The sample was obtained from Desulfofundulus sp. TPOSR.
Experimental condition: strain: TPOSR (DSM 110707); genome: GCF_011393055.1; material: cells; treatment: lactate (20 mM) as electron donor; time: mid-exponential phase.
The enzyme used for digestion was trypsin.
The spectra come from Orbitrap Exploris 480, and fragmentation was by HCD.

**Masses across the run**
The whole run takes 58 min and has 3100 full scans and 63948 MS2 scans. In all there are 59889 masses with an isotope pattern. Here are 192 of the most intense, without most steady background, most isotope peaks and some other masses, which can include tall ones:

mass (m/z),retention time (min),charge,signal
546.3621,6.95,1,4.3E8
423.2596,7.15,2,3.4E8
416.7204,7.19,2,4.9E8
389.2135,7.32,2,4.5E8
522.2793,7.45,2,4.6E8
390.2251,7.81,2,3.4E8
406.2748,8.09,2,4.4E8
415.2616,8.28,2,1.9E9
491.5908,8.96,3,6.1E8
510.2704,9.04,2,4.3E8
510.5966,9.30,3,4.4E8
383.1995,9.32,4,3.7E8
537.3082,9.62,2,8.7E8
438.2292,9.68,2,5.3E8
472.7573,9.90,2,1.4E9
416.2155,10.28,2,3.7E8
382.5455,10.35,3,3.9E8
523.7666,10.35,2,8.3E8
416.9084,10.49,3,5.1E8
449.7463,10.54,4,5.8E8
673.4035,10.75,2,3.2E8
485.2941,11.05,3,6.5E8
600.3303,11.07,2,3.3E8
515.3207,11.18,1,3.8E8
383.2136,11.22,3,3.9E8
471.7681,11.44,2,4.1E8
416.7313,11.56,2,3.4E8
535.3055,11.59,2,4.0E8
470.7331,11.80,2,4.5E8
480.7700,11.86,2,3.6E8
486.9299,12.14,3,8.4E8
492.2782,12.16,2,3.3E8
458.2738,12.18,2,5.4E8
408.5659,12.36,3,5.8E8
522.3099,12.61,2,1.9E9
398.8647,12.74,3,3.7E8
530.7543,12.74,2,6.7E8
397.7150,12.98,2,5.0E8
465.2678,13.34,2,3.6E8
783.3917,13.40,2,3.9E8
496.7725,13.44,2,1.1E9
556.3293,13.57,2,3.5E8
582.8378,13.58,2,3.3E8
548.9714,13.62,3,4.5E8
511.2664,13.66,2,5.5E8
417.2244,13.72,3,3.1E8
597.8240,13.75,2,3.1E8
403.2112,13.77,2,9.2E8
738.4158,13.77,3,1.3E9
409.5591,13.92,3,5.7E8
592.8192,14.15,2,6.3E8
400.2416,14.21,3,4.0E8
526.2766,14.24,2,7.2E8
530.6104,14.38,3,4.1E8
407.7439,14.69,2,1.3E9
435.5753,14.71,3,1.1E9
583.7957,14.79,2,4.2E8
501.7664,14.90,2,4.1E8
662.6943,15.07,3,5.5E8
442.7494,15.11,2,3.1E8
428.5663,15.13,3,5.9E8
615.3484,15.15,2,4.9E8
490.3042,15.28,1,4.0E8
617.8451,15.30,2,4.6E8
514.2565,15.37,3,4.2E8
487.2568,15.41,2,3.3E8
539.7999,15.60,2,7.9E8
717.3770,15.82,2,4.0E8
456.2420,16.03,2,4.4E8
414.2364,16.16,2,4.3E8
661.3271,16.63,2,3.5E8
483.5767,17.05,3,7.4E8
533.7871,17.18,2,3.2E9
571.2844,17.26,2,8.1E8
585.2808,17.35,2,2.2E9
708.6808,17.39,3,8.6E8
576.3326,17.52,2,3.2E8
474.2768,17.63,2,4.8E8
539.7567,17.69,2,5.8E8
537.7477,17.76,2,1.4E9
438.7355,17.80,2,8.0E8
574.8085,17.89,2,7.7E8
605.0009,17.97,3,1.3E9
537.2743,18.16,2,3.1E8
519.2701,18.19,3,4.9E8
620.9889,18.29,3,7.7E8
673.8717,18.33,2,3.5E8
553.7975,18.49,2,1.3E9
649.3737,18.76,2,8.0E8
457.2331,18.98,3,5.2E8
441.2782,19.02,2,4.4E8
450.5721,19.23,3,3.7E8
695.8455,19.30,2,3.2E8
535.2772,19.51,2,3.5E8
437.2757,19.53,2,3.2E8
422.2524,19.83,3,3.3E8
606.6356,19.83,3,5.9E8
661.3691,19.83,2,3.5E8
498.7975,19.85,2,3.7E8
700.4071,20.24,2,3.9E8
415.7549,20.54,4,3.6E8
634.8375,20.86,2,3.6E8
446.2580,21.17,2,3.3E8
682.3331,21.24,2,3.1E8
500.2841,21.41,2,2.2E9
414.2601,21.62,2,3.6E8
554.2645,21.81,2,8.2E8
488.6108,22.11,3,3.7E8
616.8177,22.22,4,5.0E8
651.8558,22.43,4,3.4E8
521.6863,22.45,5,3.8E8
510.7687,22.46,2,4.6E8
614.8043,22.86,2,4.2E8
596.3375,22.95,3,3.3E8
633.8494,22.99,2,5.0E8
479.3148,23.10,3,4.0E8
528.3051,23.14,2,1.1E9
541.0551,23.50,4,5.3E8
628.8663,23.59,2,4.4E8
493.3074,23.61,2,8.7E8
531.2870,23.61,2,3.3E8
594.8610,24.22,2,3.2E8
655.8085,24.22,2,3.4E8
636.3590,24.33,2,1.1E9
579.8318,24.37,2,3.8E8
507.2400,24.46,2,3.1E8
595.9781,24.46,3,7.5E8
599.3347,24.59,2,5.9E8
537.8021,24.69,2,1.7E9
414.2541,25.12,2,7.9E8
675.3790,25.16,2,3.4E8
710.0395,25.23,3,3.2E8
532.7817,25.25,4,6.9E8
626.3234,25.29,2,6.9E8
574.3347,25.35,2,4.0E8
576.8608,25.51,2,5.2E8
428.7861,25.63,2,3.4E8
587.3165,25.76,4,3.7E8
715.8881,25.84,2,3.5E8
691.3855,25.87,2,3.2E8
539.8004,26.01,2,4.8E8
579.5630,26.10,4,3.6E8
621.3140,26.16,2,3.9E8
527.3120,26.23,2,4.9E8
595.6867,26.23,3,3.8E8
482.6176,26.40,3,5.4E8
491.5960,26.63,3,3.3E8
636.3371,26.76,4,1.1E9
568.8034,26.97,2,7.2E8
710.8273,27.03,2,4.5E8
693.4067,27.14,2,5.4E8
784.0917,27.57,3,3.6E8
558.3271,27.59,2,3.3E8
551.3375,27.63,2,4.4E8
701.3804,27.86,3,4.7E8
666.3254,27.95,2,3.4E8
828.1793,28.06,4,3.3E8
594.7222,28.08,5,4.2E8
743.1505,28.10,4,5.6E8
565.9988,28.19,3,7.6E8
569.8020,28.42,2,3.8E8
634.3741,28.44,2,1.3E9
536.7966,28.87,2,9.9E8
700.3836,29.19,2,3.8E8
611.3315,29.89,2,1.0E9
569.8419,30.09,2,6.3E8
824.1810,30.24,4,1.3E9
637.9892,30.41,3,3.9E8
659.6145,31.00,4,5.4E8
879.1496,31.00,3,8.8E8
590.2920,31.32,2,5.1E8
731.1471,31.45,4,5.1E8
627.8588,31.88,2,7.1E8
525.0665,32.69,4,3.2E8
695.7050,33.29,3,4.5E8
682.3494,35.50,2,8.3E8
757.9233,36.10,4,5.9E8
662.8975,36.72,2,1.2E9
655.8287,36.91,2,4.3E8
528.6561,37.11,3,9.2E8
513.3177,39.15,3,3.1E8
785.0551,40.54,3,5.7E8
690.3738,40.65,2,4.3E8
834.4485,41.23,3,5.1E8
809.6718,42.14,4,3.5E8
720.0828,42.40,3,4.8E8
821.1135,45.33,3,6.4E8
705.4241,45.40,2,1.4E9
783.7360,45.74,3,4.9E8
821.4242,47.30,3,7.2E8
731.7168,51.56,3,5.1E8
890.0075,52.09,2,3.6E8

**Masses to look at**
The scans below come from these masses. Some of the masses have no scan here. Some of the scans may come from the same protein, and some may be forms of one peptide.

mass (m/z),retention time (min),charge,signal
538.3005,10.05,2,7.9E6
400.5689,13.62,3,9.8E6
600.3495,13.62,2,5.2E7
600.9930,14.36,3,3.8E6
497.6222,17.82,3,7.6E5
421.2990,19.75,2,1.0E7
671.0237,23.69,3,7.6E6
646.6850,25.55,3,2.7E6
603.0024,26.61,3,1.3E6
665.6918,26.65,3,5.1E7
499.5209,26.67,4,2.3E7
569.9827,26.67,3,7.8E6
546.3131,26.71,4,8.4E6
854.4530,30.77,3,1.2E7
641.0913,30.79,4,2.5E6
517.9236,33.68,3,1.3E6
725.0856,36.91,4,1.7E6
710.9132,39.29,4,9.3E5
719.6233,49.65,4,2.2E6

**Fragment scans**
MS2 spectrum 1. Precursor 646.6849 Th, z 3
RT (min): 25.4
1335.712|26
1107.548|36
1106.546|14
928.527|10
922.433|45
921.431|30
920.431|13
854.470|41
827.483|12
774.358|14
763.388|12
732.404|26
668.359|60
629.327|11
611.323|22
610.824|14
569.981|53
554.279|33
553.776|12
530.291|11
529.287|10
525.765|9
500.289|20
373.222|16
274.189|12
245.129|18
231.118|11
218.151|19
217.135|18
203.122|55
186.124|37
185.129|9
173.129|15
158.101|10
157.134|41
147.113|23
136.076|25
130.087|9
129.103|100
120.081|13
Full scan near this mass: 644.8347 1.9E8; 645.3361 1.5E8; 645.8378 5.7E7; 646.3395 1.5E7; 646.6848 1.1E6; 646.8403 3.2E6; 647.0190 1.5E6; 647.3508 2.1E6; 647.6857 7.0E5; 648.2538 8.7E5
Suggested sequence: MVPFKPYFTGAAKPEVR
Estimated probability: 0.90
Peak identities: 120.08 imm F | 136.08 imm Y | 203.12 a2 | 231.12 b2 | 274.19 y2 | 500.29 y4 | 569.98 y15^3+ | 610.82 y11-H2O^2+ | 611.32 y11-NH3^2+ | 668.36 y12^2+ | 732.40 y13^2+ | 827.48 y8 | 854.47 y15^2+ | 928.53 y9 | 1335.71 y12

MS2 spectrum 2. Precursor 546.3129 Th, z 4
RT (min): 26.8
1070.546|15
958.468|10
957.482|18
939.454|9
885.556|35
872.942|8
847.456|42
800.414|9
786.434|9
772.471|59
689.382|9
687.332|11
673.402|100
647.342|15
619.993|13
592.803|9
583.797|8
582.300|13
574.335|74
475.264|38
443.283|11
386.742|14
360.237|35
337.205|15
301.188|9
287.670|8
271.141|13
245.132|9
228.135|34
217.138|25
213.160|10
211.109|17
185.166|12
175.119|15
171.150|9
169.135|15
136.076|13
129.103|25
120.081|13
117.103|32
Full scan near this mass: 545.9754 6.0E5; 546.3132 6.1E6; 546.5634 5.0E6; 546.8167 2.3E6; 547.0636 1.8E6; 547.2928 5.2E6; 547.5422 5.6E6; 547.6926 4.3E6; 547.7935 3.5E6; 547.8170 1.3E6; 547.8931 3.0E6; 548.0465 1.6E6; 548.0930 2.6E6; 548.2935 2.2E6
Suggested sequence: VQNGVLKEND[Methyl]SVLVVVDGKR
Estimated probability: 0.20
Not ruled out: VQNGVLKE[Methyl]NDSVLVVVDGKR, probability 0.10; VQNGVLK[Methyl]ENDSVLVVVDGKR, probability 0.05
Peak identities (top candidate): 175.12 y1 | 185.17 VL-CO internal | 211.11 b2-NH3 | 213.16 VL internal | 228.14 b2 | 271.14 NGV internal | 287.67 y5^2+ | 337.21 y6^2+ | 360.24 y3 | 386.74 y7^2+ | 443.28 y8^2+ | 475.26 y4 | 574.34 y5 | 673.40 y6 | 772.47 y7 | 885.56 y8

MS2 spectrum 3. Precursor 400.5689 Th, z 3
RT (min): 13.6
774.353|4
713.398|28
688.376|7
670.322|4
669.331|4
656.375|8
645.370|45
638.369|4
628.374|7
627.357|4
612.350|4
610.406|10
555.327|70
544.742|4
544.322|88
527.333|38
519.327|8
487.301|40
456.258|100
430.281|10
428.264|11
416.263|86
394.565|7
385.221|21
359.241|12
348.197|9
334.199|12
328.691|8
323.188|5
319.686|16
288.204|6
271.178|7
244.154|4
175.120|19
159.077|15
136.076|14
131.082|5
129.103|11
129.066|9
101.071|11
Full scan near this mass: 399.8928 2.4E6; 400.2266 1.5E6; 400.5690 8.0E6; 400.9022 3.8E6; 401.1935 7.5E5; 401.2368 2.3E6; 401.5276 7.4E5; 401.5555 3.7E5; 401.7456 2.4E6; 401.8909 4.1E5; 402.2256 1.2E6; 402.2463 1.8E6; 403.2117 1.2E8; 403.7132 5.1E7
Suggested sequence: RVEAVTGAGALR
Estimated probability: 0.99
Peak identities: 101.07 GA-CO internal | 129.07 GA internal | 131.08 TG-CO internal | 159.08 TG internal | 175.12 y1 | 244.15 y5^2+ | 271.18 y2-NH3 | 288.20 y2 | 319.69 b6-H2O^2+ | 323.19 y7^2+ | 328.69 b6^2+ | 348.20 b7-H2O^2+ | 359.24 y3 | 385.22 b3 | 394.57 p-H2O^3+ | 416.26 y4 | 428.26 a4 | 456.26 b4 | 487.30 y5 | 527.33 a5 | 544.32 y6 | 555.33 b5 | 627.36 y7-H2O | 638.37 b6-H2O | 645.37 y7 | 656.38 b6 | 713.40 b7

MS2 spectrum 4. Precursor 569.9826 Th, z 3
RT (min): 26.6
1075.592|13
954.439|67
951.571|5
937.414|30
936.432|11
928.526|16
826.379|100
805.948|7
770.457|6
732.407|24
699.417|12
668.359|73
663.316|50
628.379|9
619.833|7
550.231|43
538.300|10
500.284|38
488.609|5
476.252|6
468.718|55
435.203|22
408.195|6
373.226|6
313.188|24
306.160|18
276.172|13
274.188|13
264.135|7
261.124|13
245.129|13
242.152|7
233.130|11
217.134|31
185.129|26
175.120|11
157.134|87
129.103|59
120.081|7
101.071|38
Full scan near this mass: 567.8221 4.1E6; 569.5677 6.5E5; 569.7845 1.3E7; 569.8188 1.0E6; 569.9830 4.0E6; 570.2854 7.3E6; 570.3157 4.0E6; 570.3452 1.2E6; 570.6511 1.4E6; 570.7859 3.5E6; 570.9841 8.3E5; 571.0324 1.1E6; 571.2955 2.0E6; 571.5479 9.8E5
Relative to scan 1, the neutral mass is about 230.11 Da lighter. The peaks in common include that scan's y2, y4, y9, y12^2+ and y13^2+.
Suggested sequence: PFKPYFTGAAKPEVR
Estimated probability: 0.99
Peak identities: 120.08 imm F | 175.12 y1 | 217.13 a2 | 245.13 b2 | 274.19 y2 | 373.23 b3 | 408.20 PYF internal | 488.61 y13^3+ | 500.28 y4 | 538.30 y10^2+ | 619.83 y11^2+ | 628.38 y5 | 668.36 y12^2+ | 699.42 y6 | 732.41 y13^2+ | 770.46 y7 | 805.95 y14^2+ | 928.53 y9 | 1075.59 y10

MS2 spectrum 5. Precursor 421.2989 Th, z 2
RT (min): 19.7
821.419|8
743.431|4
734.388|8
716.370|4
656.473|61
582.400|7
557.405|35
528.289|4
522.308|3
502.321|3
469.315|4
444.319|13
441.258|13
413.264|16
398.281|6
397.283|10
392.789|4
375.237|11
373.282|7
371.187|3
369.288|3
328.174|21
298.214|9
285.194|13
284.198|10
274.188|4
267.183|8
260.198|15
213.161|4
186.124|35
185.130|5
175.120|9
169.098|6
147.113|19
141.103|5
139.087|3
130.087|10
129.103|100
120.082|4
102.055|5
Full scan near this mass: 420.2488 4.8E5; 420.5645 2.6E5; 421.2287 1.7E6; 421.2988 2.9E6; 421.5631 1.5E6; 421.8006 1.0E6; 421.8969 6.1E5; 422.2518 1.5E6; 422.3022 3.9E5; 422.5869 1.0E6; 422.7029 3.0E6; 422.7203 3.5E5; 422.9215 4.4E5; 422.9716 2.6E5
Suggested sequence: GKVLALLK
Estimated probability: 0.99
Peak identities: 129.10 y1-H2O | 130.09 y1-NH3 | 147.11 y1 | 169.10 b2-NH3 | 185.13 LA internal | 186.12 b2 | 213.16 VL internal | 260.20 y2 | 267.18 b3-H2O | 284.20 VLA internal | 285.19 b3 | 298.21 LAL internal | 373.28 y3 | 392.79 y7^2+ | 397.28 VLAL internal | 398.28 b4 | 444.32 y4 | 469.32 b5 | 557.41 y5 | 582.40 b6 | 656.47 y6

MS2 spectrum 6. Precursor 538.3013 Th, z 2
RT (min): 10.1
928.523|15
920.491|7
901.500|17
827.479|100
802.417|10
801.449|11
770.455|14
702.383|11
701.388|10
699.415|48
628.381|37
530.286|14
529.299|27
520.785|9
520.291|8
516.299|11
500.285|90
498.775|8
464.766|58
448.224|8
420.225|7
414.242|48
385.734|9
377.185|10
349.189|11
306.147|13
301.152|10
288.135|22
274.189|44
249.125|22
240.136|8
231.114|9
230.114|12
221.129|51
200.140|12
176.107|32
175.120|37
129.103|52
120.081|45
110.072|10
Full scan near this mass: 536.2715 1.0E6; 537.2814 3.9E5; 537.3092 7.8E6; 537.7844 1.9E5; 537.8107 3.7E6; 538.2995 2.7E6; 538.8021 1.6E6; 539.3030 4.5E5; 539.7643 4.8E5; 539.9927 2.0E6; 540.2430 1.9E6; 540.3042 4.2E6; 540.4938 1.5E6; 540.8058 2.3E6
Against scan 4, the neutral mass is about 632.34 Da lighter. Recurring here: that scan's y1, y2, y4, y5, y6, y7 and y9.
Suggested sequence: FTGAAKPEVR
Estimated probability: 0.99
Peak identities: 120.08 imm F | 175.12 y1 | 200.14 AK internal | 221.13 a2 | 230.11 TGA internal | 231.11 b2-H2O | 249.13 b2 | 274.19 y2 | 288.14 b3-H2O | 301.15 TGAA internal | 306.15 b3 | 349.19 a4 | 377.19 b4 | 385.73 y7^2+ | 414.24 y8^2+ | 420.23 a5 | 448.22 b5 | 464.77 y9^2+ | 500.29 y4 | 529.30 p-H2O^2+ | 628.38 y5 | 699.42 y6 | 770.46 y7 | 802.42 b8 | 827.48 y8 | 928.52 y9

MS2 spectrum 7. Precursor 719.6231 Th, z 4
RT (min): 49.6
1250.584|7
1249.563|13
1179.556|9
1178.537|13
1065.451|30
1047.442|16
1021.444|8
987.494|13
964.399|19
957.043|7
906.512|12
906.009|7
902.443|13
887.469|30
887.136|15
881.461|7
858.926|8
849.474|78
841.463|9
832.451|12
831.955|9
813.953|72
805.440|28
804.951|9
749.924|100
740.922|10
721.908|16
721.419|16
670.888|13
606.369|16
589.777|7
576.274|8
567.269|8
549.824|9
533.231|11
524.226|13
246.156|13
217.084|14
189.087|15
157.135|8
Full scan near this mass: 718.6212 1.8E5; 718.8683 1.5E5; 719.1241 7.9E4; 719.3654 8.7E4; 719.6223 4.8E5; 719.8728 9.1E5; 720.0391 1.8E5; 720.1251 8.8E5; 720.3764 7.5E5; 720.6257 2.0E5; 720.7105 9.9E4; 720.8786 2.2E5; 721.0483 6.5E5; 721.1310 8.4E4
Suggested sequence: SEEERFGETLAQGTEILNRLVQEAR
Estimated probability: 0.90
Peak identities: 189.09 a2 | 217.08 b2 | 246.16 y2 | 524.23 b9-H2O^2+ | 533.23 b9^2+ | 549.82 y9^2+ | 589.78 b10^2+ | 606.37 y10^2+ | 670.89 y11^2+ | 721.42 y12^2+ | 740.92 y13-H2O^2+ | 749.92 y13^2+ | 804.95 y14-H2O^2+ | 805.44 y14-NH3^2+ | 813.95 y14^2+ | 849.47 y15^2+ | 887.14 y23^3+ | 887.47 y23^3+ isotope | 906.01 y16^2+ | 906.51 y16^2+ isotope | 964.40 b8 | 1047.44 b9-H2O | 1065.45 b9 | 1178.54 b10 | 1249.56 b11

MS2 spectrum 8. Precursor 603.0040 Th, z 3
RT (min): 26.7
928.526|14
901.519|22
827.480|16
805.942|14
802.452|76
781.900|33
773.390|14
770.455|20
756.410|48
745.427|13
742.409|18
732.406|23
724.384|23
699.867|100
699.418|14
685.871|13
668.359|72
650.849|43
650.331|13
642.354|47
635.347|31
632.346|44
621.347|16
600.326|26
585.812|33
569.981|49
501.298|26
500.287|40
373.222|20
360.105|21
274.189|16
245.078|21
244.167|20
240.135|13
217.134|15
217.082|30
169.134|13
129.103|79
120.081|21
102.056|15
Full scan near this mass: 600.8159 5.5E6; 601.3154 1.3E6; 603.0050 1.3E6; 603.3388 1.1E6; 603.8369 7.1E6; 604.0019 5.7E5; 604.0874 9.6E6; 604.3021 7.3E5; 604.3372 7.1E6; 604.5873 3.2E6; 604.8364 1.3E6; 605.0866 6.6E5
Against scan 4, this peptide measures about 99.06 Da heavier. Recurring here: that scan's y2, y4, y6, y7, y9, y12^2+ and y14^2+.
Suggested sequence: VPFKPYFTGAAKPEVR
Estimated probability: 0.99
Peak identities: 102.06 imm E | 120.08 imm F | 169.13 a2 | 274.19 y2 | 500.29 y4 | 569.98 y15^3+ | 668.36 y12^2+ | 699.42 y6 | 732.41 b6 | 770.46 y7 | 805.94 y14^2+ | 827.48 y8 | 928.53 y9

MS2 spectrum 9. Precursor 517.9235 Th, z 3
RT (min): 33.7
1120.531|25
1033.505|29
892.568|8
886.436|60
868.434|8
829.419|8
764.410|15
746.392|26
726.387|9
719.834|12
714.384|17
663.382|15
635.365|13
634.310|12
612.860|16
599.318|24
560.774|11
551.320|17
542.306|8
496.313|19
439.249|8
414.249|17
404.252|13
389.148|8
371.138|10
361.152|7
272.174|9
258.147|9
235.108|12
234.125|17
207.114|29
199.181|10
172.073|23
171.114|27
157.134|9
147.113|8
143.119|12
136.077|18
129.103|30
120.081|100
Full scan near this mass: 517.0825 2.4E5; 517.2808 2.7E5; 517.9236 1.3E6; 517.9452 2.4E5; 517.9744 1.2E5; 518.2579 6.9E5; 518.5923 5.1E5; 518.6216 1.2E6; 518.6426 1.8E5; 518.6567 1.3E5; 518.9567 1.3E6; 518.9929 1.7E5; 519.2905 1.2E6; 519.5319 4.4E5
Suggested sequence: LGNFSFGDYFKEK
Estimated probability: 0.99
Peak identities: 120.08 imm F | 129.10 y1-H2O | 136.08 imm Y | 143.12 a2 | 147.11 y1 | 171.11 b2 | 172.07 GN internal | 207.11 FS-CO internal | 235.11 FS internal | 258.15 y2-H2O | 404.25 y3 | 551.32 y4 | 560.77 y9^2+ | 634.31 y10^2+ | 714.38 y5 | 719.83 y12^2+ | 829.42 y6 | 868.43 y7-H2O | 886.44 y7 | 1033.51 y8 | 1120.53 y9

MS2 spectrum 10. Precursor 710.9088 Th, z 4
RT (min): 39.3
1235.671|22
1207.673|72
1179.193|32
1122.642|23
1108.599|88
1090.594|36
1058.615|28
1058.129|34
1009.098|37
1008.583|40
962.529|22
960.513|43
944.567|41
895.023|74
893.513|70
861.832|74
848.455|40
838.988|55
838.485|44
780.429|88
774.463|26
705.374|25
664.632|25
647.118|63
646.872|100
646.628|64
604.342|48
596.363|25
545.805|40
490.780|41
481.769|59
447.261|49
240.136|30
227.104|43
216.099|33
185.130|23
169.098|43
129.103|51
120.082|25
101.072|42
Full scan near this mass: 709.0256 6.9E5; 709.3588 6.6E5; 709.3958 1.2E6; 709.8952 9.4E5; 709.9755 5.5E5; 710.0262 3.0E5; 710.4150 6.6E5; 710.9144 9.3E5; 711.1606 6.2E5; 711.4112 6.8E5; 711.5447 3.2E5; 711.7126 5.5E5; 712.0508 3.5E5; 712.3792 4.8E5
Suggested sequence: VSAPELEVQVLEVSRPVEGIIVHRGK
Estimated probability: 0.90
Peak identities: 101.07 imm Q | 129.10 y1-H2O | 169.10 b2-H2O | 240.14 b3-H2O | 596.36 y5 | 838.49 y15^2+ | 838.99 y15^2+ isotope | 861.83 y23^3+ | 895.02 y16^2+ | 944.57 y17^2+ | 1008.58 y9 | 1058.13 y19^2+ | 1122.64 y20^2+ | 1179.19 y21^2+

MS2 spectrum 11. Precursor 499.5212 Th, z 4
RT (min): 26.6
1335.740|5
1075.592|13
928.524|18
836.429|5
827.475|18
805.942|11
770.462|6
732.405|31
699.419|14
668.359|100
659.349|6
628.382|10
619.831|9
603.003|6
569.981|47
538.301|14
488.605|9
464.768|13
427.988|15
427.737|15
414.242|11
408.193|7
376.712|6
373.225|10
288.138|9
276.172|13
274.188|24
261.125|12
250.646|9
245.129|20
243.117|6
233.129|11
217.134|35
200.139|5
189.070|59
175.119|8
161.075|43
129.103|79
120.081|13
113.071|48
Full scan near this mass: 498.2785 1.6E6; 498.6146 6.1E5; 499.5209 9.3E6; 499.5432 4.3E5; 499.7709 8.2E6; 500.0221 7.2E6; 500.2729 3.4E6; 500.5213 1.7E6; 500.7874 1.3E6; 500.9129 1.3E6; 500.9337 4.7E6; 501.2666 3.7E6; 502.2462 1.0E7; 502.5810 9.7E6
Relative to scan 1, this peptide measures about 57.02 Da heavier. The peaks in common include that scan's y2, y8, y9, y12^2+, y13^2+ and y15^3+. Shifted by that mass: that scan's b2 to 288.14 (b3 here).
Suggested sequence: GMVPFKPYFTGAAKPEVR
Estimated probability: 0.99
Peak identities: 120.08 imm F | 161.08 a2 | 175.12 y1 | 189.07 b2 | 200.14 AK internal | 217.13 PF-CO internal | 233.13 PY-CO internal | 245.13 PF internal | 250.65 y4^2+ | 261.13 PY internal | 274.19 y2 | 276.17 FK internal | 288.14 b3 | 373.23 PFK internal | 408.19 PYF internal | 414.24 y8^2+ | 427.74 y15^4+ | 427.99 y15^4+ isotope | 464.77 y9^2+ | 488.61 y13^3+ | 538.30 y10^2+ | 569.98 y15^3+ | 603.00 y16^3+ | 619.83 y11^2+ | 628.38 y5 | 659.35 y12-H2O^2+ | 668.36 y12^2+ | 699.42 y6 | 732.41 y13^2+ | 770.46 y7 | 805.94 y14^2+ | 827.48 y8 | 928.52 y9 | 1075.59 y10

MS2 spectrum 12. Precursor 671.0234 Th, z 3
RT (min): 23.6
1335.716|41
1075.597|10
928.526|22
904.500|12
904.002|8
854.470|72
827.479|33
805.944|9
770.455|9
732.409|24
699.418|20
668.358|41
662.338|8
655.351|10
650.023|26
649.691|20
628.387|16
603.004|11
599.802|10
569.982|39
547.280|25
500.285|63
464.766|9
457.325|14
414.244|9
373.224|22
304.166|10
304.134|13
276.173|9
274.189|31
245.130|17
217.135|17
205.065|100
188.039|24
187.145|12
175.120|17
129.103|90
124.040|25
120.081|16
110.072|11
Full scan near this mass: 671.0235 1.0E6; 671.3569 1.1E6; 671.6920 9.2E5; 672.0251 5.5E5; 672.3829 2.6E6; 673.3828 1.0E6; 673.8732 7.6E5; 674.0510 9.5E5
Compared with scan 11, this peptide measures about 15.99 Da heavier. The peaks in common include scan 11's y9, y9^2+, y10, y12^2+, y13^2+, y14^2+, y15^3+ and y16^3+. Shifted by that mass: scan 11's b2 to 205.07, b3 to 304.13.
Suggested sequence: GM[Oxidation]VPFKPYFTGAAKPEVR
Estimated probability: 0.99
Peak identities: 120.08 imm F | 175.12 y1 | 205.07 b2 | 217.14 PF-CO internal | 245.13 PF internal | 274.19 y2 | 276.17 FK internal | 304.13 b3 | 373.22 PFK internal | 414.24 y8^2+ | 464.77 y9^2+ | 500.29 y4 | 569.98 y15^3+ | 603.00 y16^3+ | 628.39 y5 | 649.69 p-CH4SO^3+ | 650.02 p-CH4SO^3+ isotope | 668.36 y12^2+ | 699.42 y6 | 732.41 y13^2+ | 770.46 y7 | 805.94 y14^2+ | 827.48 y8 | 854.47 y15^2+ | 904.00 y16^2+ | 904.50 y16^2+ isotope | 928.53 y9 | 1075.60 y10 | 1335.72 y12

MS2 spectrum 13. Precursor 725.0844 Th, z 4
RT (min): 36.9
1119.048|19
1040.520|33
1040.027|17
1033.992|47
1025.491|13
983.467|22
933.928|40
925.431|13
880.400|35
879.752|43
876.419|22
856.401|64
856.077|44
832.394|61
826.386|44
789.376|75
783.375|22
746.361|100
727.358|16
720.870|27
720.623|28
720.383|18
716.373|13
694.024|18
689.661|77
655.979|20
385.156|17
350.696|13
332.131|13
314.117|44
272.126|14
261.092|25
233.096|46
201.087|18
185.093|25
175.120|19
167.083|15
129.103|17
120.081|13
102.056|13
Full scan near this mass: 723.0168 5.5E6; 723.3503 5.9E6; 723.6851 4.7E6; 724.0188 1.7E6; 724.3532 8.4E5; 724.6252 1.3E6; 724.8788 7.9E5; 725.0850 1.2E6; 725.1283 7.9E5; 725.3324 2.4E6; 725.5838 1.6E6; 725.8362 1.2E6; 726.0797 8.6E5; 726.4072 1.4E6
Suggested sequence: EMAAEEGLTVDEEAFARAMEEQRER
Estimated probability: 0.99
Peak identities: 102.06 a1 | 120.08 imm F | 175.12 y1 | 201.09 AE internal | 233.10 a2 | 261.09 b2 | 272.13 AAE internal | 314.12 b3-H2O | 332.13 b3 | 385.16 b4-H2O | 655.98 y16^3+ | 689.66 y17^3+ | 727.36 y18^3+ | 746.36 y19^3+ | 789.38 y20^3+ | 832.39 y21^3+ | 856.08 y22^3+ | 876.42 y14^2+ | 879.75 y23^3+ | 925.43 b17^2+ | 933.93 y15^2+ | 983.47 y16^2+ | 1025.49 y17-NH3^2+ | 1033.99 y17^2+ | 1119.05 y19^2+

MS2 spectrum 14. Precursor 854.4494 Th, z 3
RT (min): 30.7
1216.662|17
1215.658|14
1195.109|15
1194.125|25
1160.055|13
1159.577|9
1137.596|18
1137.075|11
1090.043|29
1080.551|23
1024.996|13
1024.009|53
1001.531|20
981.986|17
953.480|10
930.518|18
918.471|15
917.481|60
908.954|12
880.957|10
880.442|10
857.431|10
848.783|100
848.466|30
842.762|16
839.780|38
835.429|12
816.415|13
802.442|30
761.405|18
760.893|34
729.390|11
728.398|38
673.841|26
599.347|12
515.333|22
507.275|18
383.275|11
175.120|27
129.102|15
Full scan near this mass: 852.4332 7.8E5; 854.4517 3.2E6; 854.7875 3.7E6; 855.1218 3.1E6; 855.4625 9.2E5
Suggested sequence: IIRSEEERFGETLAQGTEILNR
Estimated probability: 0.99
Peak identities: 175.12 y1 | 383.28 b3 | 507.28 b8^2+ | 515.33 y4 | 599.35 b5 | 673.84 b11^2+ | 728.40 b6 | 802.44 y7 | 816.42 b14^2+ | 848.78 p-NH3^3+ | 857.43 b7 | 880.44 b15^2+ | 908.95 b16^2+ | 917.48 y16^2+ | 930.52 y8 | 981.99 y17^2+ | 1001.53 y9 | 1024.01 b18^2+ | 1080.55 b19^2+ | 1090.04 y19^2+ | 1137.08 b20^2+ | 1159.58 y20-NH3^2+ | 1194.13 b21^2+ | 1215.66 y11 | 1216.66 y11 isotope

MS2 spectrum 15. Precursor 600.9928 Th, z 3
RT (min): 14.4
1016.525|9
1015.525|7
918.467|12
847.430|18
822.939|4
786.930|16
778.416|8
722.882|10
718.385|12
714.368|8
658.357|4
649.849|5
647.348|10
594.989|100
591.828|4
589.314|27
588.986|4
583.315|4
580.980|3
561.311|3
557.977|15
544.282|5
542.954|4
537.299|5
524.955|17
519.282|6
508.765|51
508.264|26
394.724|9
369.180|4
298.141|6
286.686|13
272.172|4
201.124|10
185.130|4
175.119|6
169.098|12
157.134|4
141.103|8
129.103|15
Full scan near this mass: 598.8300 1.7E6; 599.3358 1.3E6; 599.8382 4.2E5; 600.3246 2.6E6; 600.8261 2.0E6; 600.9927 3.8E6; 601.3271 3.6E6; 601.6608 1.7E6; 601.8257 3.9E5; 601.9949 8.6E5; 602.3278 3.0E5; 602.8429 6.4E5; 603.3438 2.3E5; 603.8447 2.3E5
Suggested sequence: EVKELERESEGLRAR
Estimated probability: 0.99
Peak identities: 175.12 y1 | 201.12 a2 | 286.69 y5^2+ | 394.72 y7^2+ | 524.96 y13^3+ | 537.30 y9^2+ | 557.98 y14^3+ | 594.99 p-H2O^3+ | 649.85 y11-NH3^2+ | 658.36 y11^2+ | 714.37 y12-NH3^2+ | 722.88 y12^2+ | 778.42 b13^2+ | 786.93 y13^2+

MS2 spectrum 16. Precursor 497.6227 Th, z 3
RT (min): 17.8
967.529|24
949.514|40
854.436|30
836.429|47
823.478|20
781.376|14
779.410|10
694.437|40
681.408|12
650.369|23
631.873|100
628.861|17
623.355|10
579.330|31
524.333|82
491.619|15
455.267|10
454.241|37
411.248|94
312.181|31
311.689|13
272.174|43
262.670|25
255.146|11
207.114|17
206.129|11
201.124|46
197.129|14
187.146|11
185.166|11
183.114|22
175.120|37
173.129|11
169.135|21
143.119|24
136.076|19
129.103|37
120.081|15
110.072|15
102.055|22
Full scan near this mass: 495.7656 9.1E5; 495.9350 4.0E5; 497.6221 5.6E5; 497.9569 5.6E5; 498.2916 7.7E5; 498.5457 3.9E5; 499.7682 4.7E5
Suggested sequence: EVSRPVEGIIVHR
Estimated probability: 0.99
Peak identities: 102.06 a1 | 110.07 imm H | 169.14 PV-CO internal | 175.12 y1 | 197.13 PV internal | 201.12 a2 | 206.13 y3^2+ | 262.67 y4^2+ | 312.18 y2 | 411.25 y3 | 454.24 b4-H2O | 491.62 p-H2O^3+ | 524.33 y4 | 623.36 y11-NH3^2+ | 631.87 y11^2+ | 650.37 b6-H2O | 681.41 y12^2+ | 694.44 y6 | 779.41 b7-H2O | 823.48 y7 | 836.43 b8-H2O | 854.44 b8 | 949.51 b9-H2O | 967.53 b9

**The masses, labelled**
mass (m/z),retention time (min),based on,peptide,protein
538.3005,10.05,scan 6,FTGAAKPEVR,alaS
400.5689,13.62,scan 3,RVEAVTGAGALR,alaS
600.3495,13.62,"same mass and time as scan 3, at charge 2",RVEAVTGAGALR,alaS
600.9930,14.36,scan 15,EVKELERESEGLRAR,alaS
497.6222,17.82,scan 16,EVSRPVEGIIVHR,alaS
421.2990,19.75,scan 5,GKVLALLK,alaS
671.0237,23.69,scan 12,GM[Oxidation]VPFKPYFTGAAKPEVR,alaS
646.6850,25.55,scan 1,MVPFKPYFTGAAKPEVR,alaS
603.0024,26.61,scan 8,VPFKPYFTGAAKPEVR,alaS
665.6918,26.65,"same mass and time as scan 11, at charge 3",GMVPFKPYFTGAAKPEVR,alaS
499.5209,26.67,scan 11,GMVPFKPYFTGAAKPEVR,alaS
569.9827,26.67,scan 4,PFKPYFTGAAKPEVR,alaS
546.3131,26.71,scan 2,VQNGVLKEND[Methyl]SVLVVVDGKR (only a guess),"alaS, if the peptide is right"
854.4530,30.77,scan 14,IIRSEEERFGETLAQGTEILNR,alaS
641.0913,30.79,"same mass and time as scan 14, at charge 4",IIRSEEERFGETLAQGTEILNR,alaS
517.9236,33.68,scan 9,LGNFSFGDYFKEK,alaS
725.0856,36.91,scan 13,EMAAEEGLTVDEEAFARAMEEQRER,alaS
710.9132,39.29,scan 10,VSAPELEVQVLEVSRPVEGIIVHRGK,alaS
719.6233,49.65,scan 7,SEEERFGETLAQGTEILNRLVQEAR,alaS

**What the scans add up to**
- Scans 1, 3, 4, 5, 6, 7, 8, 9, 10, 11, 12, 13, 14, 15 and 16: 14 peptides of Alanine--tRNA ligase (alaS, A0A1M6ID53, Desulfofundulus thermosubterraneus). These scans cover residues 41-58, 88-100, 348-375, 403-427, 467-474, 511-536, 694-705 and 738-752 of its 878 residues. Scan 2 may belong here too.